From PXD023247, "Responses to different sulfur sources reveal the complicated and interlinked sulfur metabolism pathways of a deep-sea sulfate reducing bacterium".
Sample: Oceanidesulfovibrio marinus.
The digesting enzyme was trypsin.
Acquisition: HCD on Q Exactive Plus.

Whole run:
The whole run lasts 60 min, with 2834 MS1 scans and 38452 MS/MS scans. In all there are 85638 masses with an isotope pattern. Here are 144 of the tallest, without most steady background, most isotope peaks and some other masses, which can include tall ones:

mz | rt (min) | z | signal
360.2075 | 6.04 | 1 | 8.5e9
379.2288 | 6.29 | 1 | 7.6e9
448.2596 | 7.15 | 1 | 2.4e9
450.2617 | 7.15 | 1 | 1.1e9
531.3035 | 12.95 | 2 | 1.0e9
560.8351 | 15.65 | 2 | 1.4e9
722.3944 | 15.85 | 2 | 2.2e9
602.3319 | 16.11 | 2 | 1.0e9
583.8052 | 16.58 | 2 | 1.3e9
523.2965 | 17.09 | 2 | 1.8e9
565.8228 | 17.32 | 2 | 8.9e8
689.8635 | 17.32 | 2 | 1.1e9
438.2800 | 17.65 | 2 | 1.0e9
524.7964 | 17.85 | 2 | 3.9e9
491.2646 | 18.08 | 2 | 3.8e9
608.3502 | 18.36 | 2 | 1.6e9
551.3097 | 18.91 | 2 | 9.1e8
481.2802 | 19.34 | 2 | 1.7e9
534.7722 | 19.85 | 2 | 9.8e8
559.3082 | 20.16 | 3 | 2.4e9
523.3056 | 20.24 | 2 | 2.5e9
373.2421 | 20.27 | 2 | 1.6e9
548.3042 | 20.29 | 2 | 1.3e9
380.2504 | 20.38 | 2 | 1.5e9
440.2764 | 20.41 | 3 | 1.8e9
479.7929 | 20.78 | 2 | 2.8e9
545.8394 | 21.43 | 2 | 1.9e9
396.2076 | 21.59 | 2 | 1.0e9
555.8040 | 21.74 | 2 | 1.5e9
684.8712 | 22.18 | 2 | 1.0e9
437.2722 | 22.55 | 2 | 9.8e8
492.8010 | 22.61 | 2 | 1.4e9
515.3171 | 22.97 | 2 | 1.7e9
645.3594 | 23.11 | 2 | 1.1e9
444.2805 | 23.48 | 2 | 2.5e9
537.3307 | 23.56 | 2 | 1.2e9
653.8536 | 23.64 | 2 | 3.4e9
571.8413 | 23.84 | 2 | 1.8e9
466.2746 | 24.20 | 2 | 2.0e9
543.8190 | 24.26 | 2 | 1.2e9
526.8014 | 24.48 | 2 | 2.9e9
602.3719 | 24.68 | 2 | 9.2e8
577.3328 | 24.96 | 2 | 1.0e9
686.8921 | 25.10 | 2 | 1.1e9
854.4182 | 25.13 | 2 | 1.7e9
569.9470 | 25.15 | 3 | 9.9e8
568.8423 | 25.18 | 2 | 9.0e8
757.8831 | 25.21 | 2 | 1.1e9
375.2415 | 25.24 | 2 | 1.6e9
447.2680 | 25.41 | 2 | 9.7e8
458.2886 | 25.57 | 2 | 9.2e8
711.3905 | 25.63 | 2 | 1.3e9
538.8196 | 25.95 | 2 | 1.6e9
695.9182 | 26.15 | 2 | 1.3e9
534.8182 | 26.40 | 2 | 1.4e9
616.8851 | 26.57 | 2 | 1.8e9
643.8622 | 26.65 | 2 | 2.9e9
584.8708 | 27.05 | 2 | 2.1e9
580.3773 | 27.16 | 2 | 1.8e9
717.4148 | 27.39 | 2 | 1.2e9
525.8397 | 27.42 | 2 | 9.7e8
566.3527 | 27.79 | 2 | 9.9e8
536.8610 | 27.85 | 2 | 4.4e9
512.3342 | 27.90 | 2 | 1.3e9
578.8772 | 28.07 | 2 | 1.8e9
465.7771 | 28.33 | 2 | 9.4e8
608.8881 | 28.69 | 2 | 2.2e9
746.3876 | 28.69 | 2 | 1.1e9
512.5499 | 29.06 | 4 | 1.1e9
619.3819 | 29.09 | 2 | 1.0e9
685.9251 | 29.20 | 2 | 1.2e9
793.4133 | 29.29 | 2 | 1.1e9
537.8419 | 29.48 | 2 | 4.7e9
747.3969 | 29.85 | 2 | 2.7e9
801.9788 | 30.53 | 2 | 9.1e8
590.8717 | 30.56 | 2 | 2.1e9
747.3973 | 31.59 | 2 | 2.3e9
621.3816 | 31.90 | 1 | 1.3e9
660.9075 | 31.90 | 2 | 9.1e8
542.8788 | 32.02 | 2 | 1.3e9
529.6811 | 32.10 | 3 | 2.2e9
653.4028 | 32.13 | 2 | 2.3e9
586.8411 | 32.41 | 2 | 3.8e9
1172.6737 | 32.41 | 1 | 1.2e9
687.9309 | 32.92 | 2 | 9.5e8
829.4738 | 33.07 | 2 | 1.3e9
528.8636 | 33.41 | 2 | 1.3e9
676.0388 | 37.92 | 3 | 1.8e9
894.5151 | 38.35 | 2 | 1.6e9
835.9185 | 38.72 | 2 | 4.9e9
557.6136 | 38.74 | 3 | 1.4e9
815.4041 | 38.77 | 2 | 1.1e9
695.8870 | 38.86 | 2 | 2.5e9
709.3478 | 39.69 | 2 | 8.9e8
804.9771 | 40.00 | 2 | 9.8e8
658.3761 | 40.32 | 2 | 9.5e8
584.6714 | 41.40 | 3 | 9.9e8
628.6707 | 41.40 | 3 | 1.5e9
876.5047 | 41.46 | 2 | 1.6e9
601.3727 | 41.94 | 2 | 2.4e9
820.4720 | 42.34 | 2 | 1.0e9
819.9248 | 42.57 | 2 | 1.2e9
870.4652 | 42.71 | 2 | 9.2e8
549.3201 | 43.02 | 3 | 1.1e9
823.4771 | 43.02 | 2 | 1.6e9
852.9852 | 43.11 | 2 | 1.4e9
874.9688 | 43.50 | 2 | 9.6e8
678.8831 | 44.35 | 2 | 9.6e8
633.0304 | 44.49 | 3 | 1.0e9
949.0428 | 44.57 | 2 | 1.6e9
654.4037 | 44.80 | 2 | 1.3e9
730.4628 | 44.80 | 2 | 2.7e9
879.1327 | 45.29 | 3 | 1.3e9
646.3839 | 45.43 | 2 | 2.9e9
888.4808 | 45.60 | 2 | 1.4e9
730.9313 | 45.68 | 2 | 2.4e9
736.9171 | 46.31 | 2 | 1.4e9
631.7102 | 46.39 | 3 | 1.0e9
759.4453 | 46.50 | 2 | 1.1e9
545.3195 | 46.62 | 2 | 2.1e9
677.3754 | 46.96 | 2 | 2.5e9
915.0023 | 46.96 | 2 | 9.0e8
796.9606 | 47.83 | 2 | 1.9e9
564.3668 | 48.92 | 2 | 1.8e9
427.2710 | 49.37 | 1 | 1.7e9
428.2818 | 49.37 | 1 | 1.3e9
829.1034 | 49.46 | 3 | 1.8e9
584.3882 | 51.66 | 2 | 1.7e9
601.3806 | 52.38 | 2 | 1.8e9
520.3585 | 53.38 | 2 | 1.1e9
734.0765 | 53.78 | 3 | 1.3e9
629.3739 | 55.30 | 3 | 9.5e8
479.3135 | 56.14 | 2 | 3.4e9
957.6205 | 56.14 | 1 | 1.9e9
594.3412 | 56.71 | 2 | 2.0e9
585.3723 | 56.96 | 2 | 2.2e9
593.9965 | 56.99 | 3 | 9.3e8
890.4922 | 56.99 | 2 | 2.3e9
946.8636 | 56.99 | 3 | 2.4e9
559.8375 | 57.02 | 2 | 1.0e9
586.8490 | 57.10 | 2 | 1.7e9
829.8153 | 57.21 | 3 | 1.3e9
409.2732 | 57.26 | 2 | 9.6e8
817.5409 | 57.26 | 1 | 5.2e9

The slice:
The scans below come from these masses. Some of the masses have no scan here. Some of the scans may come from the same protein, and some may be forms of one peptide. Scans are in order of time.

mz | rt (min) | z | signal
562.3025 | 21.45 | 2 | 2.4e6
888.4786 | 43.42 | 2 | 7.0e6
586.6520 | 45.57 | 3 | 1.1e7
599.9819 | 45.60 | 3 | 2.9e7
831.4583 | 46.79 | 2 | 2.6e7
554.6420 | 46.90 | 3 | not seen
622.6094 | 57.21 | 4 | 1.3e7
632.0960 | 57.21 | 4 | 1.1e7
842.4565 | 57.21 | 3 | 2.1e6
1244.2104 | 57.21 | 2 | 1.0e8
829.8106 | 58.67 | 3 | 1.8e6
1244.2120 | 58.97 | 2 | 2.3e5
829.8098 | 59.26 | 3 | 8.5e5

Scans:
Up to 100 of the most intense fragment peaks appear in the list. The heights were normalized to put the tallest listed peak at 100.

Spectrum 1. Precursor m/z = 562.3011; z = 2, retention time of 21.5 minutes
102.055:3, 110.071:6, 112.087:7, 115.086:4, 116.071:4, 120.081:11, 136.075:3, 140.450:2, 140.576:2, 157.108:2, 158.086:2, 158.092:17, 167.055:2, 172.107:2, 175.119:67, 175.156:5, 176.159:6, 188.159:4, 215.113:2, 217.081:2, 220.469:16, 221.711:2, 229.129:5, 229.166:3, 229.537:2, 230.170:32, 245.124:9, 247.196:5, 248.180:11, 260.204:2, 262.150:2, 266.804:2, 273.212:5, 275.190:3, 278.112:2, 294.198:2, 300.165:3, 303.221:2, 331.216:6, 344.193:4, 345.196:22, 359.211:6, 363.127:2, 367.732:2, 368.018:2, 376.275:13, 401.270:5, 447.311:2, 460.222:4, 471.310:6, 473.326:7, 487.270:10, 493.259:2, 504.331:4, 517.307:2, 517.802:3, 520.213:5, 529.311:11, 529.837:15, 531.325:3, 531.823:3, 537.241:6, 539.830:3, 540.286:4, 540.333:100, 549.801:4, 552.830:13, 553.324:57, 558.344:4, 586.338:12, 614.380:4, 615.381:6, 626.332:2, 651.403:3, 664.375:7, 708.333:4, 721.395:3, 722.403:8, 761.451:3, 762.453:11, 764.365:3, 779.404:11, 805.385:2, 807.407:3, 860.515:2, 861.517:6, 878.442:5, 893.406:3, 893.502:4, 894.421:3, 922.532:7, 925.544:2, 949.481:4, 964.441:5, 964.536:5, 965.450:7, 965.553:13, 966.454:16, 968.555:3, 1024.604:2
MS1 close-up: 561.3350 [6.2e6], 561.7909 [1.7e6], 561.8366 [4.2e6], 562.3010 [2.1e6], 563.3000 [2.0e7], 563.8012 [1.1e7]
Candidates, best first:
1. (tmt)-DDFTVAAR - confident
Assigned peaks: 175.119 -> y1, 230.170 -> tag ion, 345.196 -> b1, 158.092 -> y1-NH3, 120.081 -> F immonium, 779.404 -> y7, 112.087 -> R-NH3 immonium, 664.375 -> y6, 229.129 -> y2-NH3, 878.442 -> b6, 708.333 -> b4, 460.222 -> b2, 949.481 -> b7, 300.165 -> y3-NH3, 807.407 -> b5, 157.108 -> y1-H2O, 517.307 -> y5

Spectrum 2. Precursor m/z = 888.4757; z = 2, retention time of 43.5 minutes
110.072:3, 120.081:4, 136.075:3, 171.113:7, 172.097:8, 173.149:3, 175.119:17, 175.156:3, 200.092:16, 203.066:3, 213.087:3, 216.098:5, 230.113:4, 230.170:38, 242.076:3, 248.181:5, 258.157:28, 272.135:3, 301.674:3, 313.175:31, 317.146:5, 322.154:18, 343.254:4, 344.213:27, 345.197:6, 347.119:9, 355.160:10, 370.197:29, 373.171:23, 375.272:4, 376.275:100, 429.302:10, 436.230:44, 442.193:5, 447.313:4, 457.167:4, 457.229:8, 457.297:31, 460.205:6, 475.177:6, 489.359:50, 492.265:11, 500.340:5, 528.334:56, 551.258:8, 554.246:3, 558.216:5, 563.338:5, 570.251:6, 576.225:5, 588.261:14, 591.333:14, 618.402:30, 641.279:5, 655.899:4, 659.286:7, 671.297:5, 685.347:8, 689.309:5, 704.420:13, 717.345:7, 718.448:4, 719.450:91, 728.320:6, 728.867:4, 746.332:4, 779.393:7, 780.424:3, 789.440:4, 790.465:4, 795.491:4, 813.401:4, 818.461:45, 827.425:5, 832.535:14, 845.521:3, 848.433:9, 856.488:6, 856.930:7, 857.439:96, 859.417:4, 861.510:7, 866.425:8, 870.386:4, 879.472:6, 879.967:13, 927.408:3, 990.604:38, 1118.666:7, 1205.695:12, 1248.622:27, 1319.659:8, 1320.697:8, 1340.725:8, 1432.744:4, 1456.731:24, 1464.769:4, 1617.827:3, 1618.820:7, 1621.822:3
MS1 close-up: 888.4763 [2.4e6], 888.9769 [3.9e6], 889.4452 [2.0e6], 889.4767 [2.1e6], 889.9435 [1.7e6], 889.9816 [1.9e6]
Candidates, best first:
1. (tmt)-NLAPGLSTLEDFNR - confident
Assigned peaks: 528.334 -> b3, 436.230 -> y3, 230.170 -> tag ion, 457.297 -> b2, 344.213 -> b1, 1248.622 -> y11, 175.119 -> y1, 879.967 -> precursor-NH3(2+), 429.302 -> a2, 551.258 -> y4, 1340.725 -> b11, 1319.659 -> y12, 879.472 -> precursor-H2O(2+), 500.340 -> a3, 795.491 -> b6, 120.081 -> F immonium, 1432.744 -> y13, 272.135 -> y2-NH3

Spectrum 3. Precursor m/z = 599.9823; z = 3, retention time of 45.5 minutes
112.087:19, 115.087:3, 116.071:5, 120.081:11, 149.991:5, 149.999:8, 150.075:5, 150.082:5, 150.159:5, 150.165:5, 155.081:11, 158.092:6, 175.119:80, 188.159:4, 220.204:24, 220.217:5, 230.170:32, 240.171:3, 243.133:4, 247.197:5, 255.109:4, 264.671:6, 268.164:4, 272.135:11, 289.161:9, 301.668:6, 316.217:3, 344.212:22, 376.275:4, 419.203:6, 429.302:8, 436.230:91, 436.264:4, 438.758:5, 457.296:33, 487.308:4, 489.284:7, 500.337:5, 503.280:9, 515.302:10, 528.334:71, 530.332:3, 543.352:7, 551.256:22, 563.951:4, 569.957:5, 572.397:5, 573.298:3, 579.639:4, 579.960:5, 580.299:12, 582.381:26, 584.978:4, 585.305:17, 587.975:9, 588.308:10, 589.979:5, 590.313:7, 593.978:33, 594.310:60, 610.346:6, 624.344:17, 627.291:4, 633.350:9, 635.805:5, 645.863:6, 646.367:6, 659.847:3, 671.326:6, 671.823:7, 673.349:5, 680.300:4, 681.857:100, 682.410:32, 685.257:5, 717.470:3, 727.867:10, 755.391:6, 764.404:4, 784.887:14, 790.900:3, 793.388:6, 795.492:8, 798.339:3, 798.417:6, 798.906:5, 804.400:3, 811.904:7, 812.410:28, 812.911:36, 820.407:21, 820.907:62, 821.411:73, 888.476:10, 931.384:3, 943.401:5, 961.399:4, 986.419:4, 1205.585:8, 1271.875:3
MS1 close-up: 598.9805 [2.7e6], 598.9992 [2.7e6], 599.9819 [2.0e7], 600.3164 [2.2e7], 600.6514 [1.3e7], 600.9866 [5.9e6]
Candidates, best first: none found

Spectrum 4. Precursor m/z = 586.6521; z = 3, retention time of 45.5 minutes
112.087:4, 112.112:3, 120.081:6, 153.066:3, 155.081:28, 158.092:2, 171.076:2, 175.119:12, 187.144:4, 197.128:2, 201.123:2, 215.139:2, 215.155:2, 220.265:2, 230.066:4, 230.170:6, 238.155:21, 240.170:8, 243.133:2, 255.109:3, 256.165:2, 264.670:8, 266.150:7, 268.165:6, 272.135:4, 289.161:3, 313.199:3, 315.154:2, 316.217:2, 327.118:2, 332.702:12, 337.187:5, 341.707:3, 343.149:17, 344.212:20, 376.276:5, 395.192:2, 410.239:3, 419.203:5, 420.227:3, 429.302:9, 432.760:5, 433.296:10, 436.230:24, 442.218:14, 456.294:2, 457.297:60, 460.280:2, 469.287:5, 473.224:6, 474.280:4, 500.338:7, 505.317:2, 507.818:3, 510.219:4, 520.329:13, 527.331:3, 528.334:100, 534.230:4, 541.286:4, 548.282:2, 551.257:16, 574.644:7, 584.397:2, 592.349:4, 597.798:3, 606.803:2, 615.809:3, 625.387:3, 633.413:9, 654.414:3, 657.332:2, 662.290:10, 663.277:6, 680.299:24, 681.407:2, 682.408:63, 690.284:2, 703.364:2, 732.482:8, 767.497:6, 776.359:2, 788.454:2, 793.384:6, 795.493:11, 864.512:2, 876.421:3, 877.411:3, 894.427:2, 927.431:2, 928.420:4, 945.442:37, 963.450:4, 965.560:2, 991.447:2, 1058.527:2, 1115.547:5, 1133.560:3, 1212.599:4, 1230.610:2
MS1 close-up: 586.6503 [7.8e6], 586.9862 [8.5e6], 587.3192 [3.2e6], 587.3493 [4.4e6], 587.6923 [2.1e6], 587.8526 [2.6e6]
Compared with scan 2, the neutral mass is about 18.00 Da lighter. The peaks in common include that scan's b1, b2, b3, b6, y1, y3 and y4. Moved by the same mass: that scan's y11 to 1230.610.
Candidates, best first:
1. (tmt)-NLAPGLS(-h2o)TLEDFNR - fairly confident
Assigned peaks: 528.334 -> b3, 682.408 -> b5, 457.297 -> b2, 945.442 -> y8-H2O, 155.081 -> internal-PG, 436.230 -> y3, 680.299 -> y5, 344.212 -> b1, 551.257 -> y4, 175.119 -> y1, 795.493 -> b6, 662.290 -> y5-H2O, 429.302 -> a2, 500.338 -> a3, 268.165 -> internal-PGL, 767.497 -> a6, 793.384 -> y6, 120.081 -> F immonium, 663.277 -> y5-NH3, 473.224 -> y8-H2O(2+), 230.170 -> tag ion, 337.187 -> internal-PGLS(-h2o), 1115.547 -> y10-H2O, 419.203 -> y3-NH3, 1212.599 -> y11-H2O, 272.135 -> y2-NH3, 534.230 -> y4-NH3, 112.087 -> R-NH3 immonium, 963.450 -> y8, 187.144 -> internal-TL-CO, 654.414 -> a5, 289.161 -> y2, 1133.560 -> y10, 625.387 -> b4, 615.809 -> y11(2+), 876.421 -> y7-H2O, 877.411 -> y7-NH3, 153.066 -> internal-S(-h2o)T-H2O, 864.512 -> b7, 215.139 -> internal-TL, 158.092 -> y1-NH3, 171.076 -> internal-S(-h2o)T, 894.427 -> y7, 1058.527 -> y9-H2O, 243.133 -> internal-LE, 1230.610 -> y11, 776.359 -> y6-NH3, 965.560 -> b8, 606.803 -> y11-H2O(2+), 316.217 -> a1, 197.128 -> internal-TL-H2O

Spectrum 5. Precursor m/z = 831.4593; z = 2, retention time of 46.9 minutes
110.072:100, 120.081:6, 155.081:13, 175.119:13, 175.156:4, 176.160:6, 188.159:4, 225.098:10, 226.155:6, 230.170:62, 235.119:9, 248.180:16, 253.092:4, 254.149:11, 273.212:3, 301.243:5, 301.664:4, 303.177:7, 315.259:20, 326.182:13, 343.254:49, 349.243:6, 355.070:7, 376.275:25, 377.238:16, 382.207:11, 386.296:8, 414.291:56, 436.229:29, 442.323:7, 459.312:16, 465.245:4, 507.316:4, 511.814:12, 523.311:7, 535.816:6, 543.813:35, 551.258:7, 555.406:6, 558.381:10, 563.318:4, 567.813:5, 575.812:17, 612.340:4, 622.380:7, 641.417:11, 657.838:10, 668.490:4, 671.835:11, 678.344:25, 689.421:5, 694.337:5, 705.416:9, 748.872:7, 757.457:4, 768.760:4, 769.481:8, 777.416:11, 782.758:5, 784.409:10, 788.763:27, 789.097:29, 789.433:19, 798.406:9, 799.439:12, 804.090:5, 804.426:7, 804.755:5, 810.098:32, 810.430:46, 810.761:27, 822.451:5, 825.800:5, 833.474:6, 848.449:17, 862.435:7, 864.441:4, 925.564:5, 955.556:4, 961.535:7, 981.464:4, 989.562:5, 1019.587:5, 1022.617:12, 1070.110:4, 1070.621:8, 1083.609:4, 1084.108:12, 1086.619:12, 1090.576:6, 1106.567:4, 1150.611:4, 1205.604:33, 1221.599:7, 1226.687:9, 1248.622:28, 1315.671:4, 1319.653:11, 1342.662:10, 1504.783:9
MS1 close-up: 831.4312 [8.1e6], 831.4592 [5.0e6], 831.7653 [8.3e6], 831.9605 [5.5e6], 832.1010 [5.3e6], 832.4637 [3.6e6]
Relative to scan 2, this peptide measures about 114.03 Da lighter. The peaks in common include scan 2's y1, y3, y4, y11 and y12. Moved by the same mass: scan 2's b3 to 414.291 (b2 here), b11 to 1226.687 (b10 here).
Candidates, best first:
1. (tmt)-LAPGLSTLEDFNR - confident
Assigned peaks: 230.170 -> tag ion, 414.291 -> b2, 343.254 -> b1, 436.229 -> y3, 1248.622 -> y11, 315.259 -> a1, 175.119 -> y1, 1319.653 -> y12, 1226.687 -> b10, 386.296 -> a2, 551.258 -> y4, 120.081 -> F immonium, 822.451 -> precursor-H2O(2+), 981.464 -> y8

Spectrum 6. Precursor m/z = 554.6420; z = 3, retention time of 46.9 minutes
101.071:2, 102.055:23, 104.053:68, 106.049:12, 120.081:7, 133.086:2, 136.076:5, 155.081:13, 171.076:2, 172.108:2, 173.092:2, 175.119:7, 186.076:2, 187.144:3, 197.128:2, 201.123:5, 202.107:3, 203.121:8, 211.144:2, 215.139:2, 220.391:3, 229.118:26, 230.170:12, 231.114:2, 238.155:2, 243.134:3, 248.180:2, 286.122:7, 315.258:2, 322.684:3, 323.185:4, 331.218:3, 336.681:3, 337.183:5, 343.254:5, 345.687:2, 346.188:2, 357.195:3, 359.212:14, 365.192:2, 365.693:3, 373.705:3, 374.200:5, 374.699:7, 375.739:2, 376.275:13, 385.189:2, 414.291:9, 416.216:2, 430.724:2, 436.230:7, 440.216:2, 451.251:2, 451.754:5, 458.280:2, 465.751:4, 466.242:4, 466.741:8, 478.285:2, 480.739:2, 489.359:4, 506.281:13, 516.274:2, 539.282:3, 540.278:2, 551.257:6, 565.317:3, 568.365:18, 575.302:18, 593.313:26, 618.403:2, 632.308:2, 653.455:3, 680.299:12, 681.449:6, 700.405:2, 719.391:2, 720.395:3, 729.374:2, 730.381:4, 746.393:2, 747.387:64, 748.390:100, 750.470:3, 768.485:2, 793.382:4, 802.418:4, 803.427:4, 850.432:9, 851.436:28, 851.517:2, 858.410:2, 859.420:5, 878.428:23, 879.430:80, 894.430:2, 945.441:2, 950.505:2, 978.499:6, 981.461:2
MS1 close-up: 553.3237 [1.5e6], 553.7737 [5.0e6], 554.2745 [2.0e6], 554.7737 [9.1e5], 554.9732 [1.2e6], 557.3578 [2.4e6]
Same neutral mass as scan 5, at another charge and at about the same time. Recurring here: that scan's b1, b2, y1, y3, y4 and y8.
Candidates, best first:
1. (tmt)-LAPGLSTLEDFNR - fairly confident
Assigned peaks: 102.055 -> E immonium, 568.365 -> b4, 230.170 -> tag ion, 680.299 -> y5, 414.291 -> b2, 175.119 -> y1, 120.081 -> F immonium, 436.230 -> y3, 551.257 -> y4, 681.449 -> b5, 343.254 -> b1, 793.382 -> y6, 653.455 -> a5, 750.470 -> b6-H2O, 851.517 -> b7-H2O, 315.258 -> a1, 981.461 -> y8, 768.485 -> b6, 894.430 -> y7

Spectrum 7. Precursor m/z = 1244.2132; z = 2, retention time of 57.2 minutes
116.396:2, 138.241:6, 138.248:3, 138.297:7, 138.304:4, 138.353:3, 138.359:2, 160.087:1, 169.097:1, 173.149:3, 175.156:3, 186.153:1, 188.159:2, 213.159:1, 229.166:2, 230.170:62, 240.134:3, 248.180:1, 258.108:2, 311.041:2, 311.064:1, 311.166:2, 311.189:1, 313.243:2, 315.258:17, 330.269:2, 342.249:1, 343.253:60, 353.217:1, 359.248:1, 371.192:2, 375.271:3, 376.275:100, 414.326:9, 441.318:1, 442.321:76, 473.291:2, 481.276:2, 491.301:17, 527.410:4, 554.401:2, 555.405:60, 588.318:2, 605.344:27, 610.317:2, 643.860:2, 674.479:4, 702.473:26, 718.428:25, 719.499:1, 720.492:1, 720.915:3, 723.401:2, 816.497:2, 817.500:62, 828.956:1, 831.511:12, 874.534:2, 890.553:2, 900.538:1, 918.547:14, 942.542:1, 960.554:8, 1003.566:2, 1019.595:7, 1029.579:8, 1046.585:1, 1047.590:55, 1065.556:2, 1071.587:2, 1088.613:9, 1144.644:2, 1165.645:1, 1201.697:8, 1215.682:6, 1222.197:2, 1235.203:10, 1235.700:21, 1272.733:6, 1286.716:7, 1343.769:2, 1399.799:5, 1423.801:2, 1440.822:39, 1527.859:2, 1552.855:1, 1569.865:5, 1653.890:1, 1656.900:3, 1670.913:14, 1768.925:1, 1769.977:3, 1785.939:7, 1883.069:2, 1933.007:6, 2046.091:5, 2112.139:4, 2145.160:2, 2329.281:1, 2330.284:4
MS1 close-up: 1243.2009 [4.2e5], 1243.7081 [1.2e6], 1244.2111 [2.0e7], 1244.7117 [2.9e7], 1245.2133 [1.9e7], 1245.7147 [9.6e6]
Candidates, best first:
1. (tmt)-LVLFDTEPAALQEILNDK(tmt) - confident
Assigned peaks: 376.275 -> y1, 442.321 -> b2, 230.170 -> tag ion, 817.500 -> b5, 555.405 -> b3, 343.253 -> b1, 1047.590 -> b7, 1440.822 -> y11, 605.344 -> y3, 702.473 -> b4, 718.428 -> y4, 1235.700 -> precursor-NH3(2+), 491.301 -> y2, 315.258 -> a1, 918.547 -> b6, 1670.913 -> y13, 831.511 -> y5, 1235.203 -> precursor-H2O(2+), 414.326 -> a2, 1088.613 -> y7, 960.554 -> y6, 1201.697 -> y8, 1029.579 -> b7-H2O, 1286.716 -> b10, 1785.939 -> y14, 1019.595 -> a7, 1933.007 -> y15, 1272.733 -> y9, 1215.682 -> b9, 1399.799 -> b11, 2046.091 -> y16, 1569.865 -> y12, 674.479 -> a4, 2112.139 -> b17, 527.410 -> a3, 1656.900 -> b13, 240.134 -> internal-PAA, 1769.977 -> b14, 720.915 -> y11(2+), 610.317 -> internal-PAALQE, 1423.801 -> y11-NH3, 1071.587 -> y7-NH3, 1527.859 -> b12, 2145.160 -> y17, 1343.769 -> y10, 1883.069 -> b15, 1144.644 -> b8, 481.276 -> internal-PAALQ, 371.192 -> internal-LQE, 473.291 -> y2-H2O, 890.553 -> a6, 258.108 -> internal-QE, 588.318 -> y3-NH3, 900.538 -> b6-H2O, 359.248 -> y1-NH3, 353.217 -> internal-PAAL, 1653.890 -> y13-NH3, 942.542 -> y6-H2O, 169.097 -> internal-PA, 213.159 -> internal-VL, 1768.925 -> y14-NH3

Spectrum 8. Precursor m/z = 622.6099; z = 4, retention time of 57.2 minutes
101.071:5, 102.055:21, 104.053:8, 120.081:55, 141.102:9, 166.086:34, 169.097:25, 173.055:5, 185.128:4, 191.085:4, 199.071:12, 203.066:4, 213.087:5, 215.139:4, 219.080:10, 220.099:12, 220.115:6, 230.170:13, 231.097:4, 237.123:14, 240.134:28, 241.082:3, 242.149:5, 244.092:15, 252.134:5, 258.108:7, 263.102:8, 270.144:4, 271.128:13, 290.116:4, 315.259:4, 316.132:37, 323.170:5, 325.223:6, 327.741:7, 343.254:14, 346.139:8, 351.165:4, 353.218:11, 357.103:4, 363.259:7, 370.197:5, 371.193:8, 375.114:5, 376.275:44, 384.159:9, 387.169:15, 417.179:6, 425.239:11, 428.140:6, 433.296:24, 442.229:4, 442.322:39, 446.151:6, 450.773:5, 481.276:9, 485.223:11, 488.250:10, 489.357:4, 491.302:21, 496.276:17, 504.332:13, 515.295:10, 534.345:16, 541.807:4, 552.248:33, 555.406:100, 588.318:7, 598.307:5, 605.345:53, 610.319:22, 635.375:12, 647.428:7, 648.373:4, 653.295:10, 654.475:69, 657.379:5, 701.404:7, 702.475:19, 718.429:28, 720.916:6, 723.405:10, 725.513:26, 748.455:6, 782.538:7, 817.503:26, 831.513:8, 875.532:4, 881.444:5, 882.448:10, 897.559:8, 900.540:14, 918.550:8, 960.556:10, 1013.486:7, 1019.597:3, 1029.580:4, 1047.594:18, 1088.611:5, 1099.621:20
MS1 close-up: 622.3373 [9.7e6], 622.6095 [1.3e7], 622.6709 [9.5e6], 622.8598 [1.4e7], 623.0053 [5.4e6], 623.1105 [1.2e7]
Same neutral mass as scan 7, at another charge and at about the same time. The peaks in common include scan 7's y1, y2, y3, y4, y5, y6, y7 and y11(2+).
Candidates, best first:
1. (tmt)-LVLFDTEPAALQEILNDK(tmt) - confident
Assigned peaks: 555.406 -> b3, 120.081 -> F immonium, 605.345 -> y3, 376.275 -> y1, 442.322 -> b2, 240.134 -> internal-PAA, 718.429 -> y4, 817.503 -> b5, 610.319 -> internal-PAALQE, 491.302 -> y2, 102.055 -> E immonium, 702.475 -> b4, 1047.594 -> b7, 343.254 -> b1, 900.540 -> b6-H2O, 230.170 -> tag ion, 353.218 -> internal-PAAL, 960.556 -> y6, 481.276 -> internal-PAALQ, 831.513 -> y5, 918.550 -> b6, 371.193 -> internal-LQE, 701.404 -> y4-NH3, 588.318 -> y3-NH3, 720.916 -> y11(2+), 101.071 -> Q immonium, 1088.611 -> y7, 1029.580 -> b7-H2O, 315.259 -> a1, 442.229 -> internal-ALQE, 1019.597 -> a7

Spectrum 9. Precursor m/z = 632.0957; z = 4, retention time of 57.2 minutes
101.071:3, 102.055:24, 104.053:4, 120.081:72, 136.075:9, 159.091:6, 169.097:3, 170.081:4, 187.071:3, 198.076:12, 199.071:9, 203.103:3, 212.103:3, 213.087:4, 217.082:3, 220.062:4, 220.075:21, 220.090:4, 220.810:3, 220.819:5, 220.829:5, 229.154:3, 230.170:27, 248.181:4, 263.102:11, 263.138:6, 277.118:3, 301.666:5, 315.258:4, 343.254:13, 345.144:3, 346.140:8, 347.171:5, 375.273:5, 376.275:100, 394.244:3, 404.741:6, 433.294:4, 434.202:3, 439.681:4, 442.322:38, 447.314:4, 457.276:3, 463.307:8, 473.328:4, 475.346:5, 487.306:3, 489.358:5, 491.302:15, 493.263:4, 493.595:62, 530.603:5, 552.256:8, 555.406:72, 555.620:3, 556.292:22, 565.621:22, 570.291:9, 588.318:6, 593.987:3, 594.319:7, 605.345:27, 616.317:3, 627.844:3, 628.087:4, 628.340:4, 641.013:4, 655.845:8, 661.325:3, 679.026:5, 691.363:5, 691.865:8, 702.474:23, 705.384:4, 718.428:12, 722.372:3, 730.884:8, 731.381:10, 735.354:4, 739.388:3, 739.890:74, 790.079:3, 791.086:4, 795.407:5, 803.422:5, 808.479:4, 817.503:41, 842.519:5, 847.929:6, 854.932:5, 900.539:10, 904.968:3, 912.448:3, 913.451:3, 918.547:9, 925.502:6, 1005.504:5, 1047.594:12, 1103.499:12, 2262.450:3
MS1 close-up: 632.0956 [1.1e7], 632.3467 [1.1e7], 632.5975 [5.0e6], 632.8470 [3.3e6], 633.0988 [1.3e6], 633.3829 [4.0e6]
Against scan 7, the neutral mass is about 37.94 Da heavier. Shared peaks include scan 7's b4, b5, b6, b7, y1, y2, y3 and y4. Shifted by that mass, divided by the ion's charge: scan 7's y11(2+) to 739.890.
Candidates, best first:
1. (tmt)-LVLFDTEPAALQEILNDK(tmt) with a calcium ion in place of two protons (+37.947 Da); the site is not settled - fairly confident
Assigned peaks: 376.275 -> y1, 739.890 -> y11(2+), 555.406 -> b3, 120.081 -> F immonium, 817.503 -> b5, 442.322 -> b2, 605.345 -> y3, 230.170 -> tag ion, 102.055 -> E immonium, 702.474 -> b4, 491.302 -> y2, 343.254 -> b1, 1047.594 -> b7, 718.428 -> y4, 263.102 -> internal-FD, 731.381 -> y11-NH3(2+), 900.539 -> b6-H2O, 918.547 -> b6, 199.071 -> internal-DT-H2O, 655.845 -> y9(2+), 691.865 -> y10(2+) M+1, 730.884 -> y11-H2O(2+), 588.318 -> y3-NH3, 795.407 -> y12-H2O(2+), 691.363 -> y10(2+), 854.932 -> y13(2+), 315.258 -> a1, 169.097 -> internal-PA, 217.082 -> internal-DT, 627.844 -> precursor-NH3(4+), 101.071 -> Q immonium, 912.448 -> y14(2+)

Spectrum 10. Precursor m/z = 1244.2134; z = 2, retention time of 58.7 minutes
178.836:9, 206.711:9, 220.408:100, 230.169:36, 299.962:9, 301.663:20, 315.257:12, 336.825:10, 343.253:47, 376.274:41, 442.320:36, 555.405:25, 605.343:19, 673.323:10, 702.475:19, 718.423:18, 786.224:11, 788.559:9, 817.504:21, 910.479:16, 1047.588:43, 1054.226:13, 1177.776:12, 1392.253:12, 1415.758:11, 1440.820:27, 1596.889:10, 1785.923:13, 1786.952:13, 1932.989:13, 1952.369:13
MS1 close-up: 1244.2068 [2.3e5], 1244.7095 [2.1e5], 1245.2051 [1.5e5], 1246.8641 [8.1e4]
The same precursor as scan 7. Shared peaks include that scan's b5, b7, y1, y3, y4, y11, y14 and y15.
Candidates, best first:
1. (tmt)-LVLFDTEPAALQEILNDK(tmt) - confident
Assigned peaks: 343.253 -> b1, 1047.588 -> b7, 376.274 -> y1, 230.169 -> tag ion, 442.320 -> b2, 1440.820 -> y11, 555.405 -> b3, 817.504 -> b5, 605.343 -> y3, 702.475 -> b4, 718.423 -> y4, 1785.923 -> y14, 1932.989 -> y15, 315.257 -> a1

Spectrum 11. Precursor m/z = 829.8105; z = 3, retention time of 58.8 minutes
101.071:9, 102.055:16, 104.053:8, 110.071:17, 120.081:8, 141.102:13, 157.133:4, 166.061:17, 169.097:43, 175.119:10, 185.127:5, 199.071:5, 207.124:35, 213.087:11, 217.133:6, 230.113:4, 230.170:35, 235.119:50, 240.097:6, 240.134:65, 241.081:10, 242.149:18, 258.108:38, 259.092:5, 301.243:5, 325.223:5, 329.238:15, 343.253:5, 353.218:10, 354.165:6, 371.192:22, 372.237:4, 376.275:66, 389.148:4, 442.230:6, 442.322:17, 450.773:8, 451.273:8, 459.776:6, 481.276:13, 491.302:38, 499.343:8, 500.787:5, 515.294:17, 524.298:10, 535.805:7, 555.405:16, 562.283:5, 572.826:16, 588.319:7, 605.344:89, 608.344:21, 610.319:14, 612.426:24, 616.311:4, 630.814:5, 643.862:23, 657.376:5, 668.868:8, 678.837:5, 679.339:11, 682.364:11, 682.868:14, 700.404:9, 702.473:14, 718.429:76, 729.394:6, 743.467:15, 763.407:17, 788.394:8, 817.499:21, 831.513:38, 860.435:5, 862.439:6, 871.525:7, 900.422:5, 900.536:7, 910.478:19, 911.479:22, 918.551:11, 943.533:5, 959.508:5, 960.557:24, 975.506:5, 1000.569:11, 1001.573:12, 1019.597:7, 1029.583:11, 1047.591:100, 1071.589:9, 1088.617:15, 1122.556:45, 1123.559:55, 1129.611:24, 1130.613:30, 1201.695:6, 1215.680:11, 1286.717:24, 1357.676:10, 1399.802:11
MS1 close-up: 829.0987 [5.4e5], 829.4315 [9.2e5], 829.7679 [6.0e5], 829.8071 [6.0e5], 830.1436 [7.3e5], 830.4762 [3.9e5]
Same neutral mass as scan 8, at another charge, but 2 min later. The peaks in common include scan 8's b7, y1, y2, y3, y4, y5, y6 and y7.
Candidates, best first:
1. (tmt)-LVLFDTEPAALQEILNDK(tmt) - confident
Assigned peaks: 1047.591 -> b7, 605.344 -> y3, 718.429 -> y4, 376.275 -> y1, 240.134 -> internal-PAA, 831.513 -> y5, 491.302 -> y2, 230.170 -> tag ion, 960.557 -> y6, 1286.717 -> b10, 371.192 -> internal-LQE, 817.499 -> b5, 442.322 -> b2, 555.405 -> b3, 102.055 -> E immonium, 1088.617 -> y7, 610.319 -> internal-PAALQE, 702.473 -> b4, 481.276 -> internal-PAALQ, 1029.583 -> b7-H2O, 918.551 -> b6, 1399.802 -> b11, 1215.680 -> b9, 353.218 -> internal-PAAL, 101.071 -> Q immonium, 1071.589 -> y7-NH3, 120.081 -> F immonium, 535.805 -> y7-H2O(2+), 1019.597 -> a7, 900.536 -> b6-H2O, 588.319 -> y3-NH3, 442.230 -> internal-ALQE, 1201.695 -> y8, 343.253 -> b1, 943.533 -> y6-NH3
Probably co-isolated: (tmt)-VLGIMQEEPHPDFPGVSTFR, charge 3, m/z 829.10; its peaks: 175.119 -> y1, 499.343 -> b3, 612.426 -> b4, 743.467 -> b5, 763.407 -> y7, 871.525 -> b6, 910.478 -> y8, 1000.569 -> b7, 1122.556 -> y10, 1129.611 -> b8

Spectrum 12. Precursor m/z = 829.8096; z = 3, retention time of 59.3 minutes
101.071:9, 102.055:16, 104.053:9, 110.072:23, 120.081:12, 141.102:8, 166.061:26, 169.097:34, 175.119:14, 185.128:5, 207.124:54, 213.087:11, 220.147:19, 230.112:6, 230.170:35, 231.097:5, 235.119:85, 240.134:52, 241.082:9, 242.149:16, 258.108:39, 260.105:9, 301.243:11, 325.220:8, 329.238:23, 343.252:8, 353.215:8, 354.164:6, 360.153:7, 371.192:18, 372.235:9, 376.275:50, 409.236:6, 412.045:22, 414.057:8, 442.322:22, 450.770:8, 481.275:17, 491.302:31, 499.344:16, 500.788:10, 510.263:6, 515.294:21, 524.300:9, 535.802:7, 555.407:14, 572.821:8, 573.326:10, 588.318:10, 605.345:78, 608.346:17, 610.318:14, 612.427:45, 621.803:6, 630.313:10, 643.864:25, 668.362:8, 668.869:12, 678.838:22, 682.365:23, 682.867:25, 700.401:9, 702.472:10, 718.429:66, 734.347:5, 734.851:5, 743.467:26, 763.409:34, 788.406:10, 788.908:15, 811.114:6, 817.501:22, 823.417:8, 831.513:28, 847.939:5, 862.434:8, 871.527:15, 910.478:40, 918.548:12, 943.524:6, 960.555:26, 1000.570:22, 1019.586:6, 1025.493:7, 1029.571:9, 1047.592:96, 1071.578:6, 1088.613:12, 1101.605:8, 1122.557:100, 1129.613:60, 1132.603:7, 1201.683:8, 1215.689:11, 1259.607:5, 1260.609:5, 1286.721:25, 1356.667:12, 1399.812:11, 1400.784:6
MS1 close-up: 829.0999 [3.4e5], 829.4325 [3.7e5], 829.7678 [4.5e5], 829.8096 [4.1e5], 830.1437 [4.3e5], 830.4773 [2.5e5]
Same precursor as scan 11. The peaks in common include that scan's b11, y1, y2, y3, y4, y5, y6 and y7.
Candidates, best first:
1. (tmt)-LVLFDTEPAALQEILNDK(tmt) - confident
Assigned peaks: 1047.592 -> b7, 605.345 -> y3, 718.429 -> y4, 240.134 -> internal-PAA, 376.275 -> y1, 230.170 -> tag ion, 491.302 -> y2, 831.513 -> y5, 960.555 -> y6, 1286.721 -> b10, 442.322 -> b2, 817.501 -> b5, 371.192 -> internal-LQE, 481.275 -> internal-PAALQ, 102.055 -> E immonium, 610.318 -> internal-PAALQE, 555.407 -> b3, 918.548 -> b6, 1088.613 -> y7, 120.081 -> F immonium, 1399.812 -> b11, 1215.689 -> b9, 702.472 -> b4, 588.318 -> y3-NH3, 101.071 -> Q immonium, 1029.571 -> b7-H2O, 353.215 -> internal-PAAL, 343.252 -> b1, 535.802 -> y7-H2O(2+), 943.524 -> y6-NH3, 1071.578 -> y7-NH3
Probably co-isolated: (tmt)-VLGIMQEEPHPDFPGVSTFR, charge 3, m/z 829.10; its peaks: 175.119 -> y1, 499.344 -> b3, 510.263 -> y4, 612.427 -> b4, 743.467 -> b5, 763.409 -> y7, 871.527 -> b6, 910.478 -> y8, 1000.570 -> b7, 1122.557 -> y10, 1129.613 -> b8, 1259.607 -> y11, 1356.667 -> y12

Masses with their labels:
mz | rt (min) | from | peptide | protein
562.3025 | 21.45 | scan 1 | (tmt)-DDFTVAAR | Amino acid ABC transporter substrate-binding protein (A0A6P1ZCS0)
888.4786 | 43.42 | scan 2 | (tmt)-NLAPGLSTLEDFNR | Amino acid ABC transporter substrate-binding protein (A0A6P1ZCS0)
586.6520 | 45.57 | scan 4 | (tmt)-NLAPGLS(-h2o)TLEDFNR | Amino acid ABC transporter substrate-binding protein (A0A6P1ZCS0)
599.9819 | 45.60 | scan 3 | not assigned | -
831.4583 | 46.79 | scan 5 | (tmt)-LAPGLSTLEDFNR | Amino acid ABC transporter substrate-binding protein (A0A6P1ZCS0)
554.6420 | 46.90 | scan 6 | (tmt)-LAPGLSTLEDFNR | Amino acid ABC transporter substrate-binding protein (A0A6P1ZCS0)
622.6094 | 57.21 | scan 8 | (tmt)-LVLFDTEPAALQEILNDK(tmt) | Amino acid ABC transporter substrate-binding protein (A0A6P1ZCS0)
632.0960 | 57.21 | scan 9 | (tmt)-LVLFDTEPAALQEILNDK(tmt), carrying a calcium ion in place of two protons (+37.947 Da) at an undetermined site | Amino acid ABC transporter substrate-binding protein (A0A6P1ZCS0)
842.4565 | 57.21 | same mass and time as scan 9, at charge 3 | (tmt)-LVLFDTEPAALQEILNDK(tmt), carrying a calcium ion in place of two protons (+37.947 Da) at an undetermined site | Amino acid ABC transporter substrate-binding protein (A0A6P1ZCS0)
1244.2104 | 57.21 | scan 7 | (tmt)-LVLFDTEPAALQEILNDK(tmt) | Amino acid ABC transporter substrate-binding protein (A0A6P1ZCS0)
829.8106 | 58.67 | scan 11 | (tmt)-LVLFDTEPAALQEILNDK(tmt) | Amino acid ABC transporter substrate-binding protein (A0A6P1ZCS0)
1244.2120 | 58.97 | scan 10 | (tmt)-LVLFDTEPAALQEILNDK(tmt) | Amino acid ABC transporter substrate-binding protein (A0A6P1ZCS0)
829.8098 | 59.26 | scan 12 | (tmt)-LVLFDTEPAALQEILNDK(tmt) | Amino acid ABC transporter substrate-binding protein (A0A6P1ZCS0)

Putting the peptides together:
- Scans 1, 2, 4, 5, 6, 7, 8, 9, 10, 11 and 12: 4 peptides of Amino acid ABC transporter substrate-binding protein (DQK91_17565, A0A6P1ZCS0). These scans cover residues 140-161 and 179-196 of its 277 residues.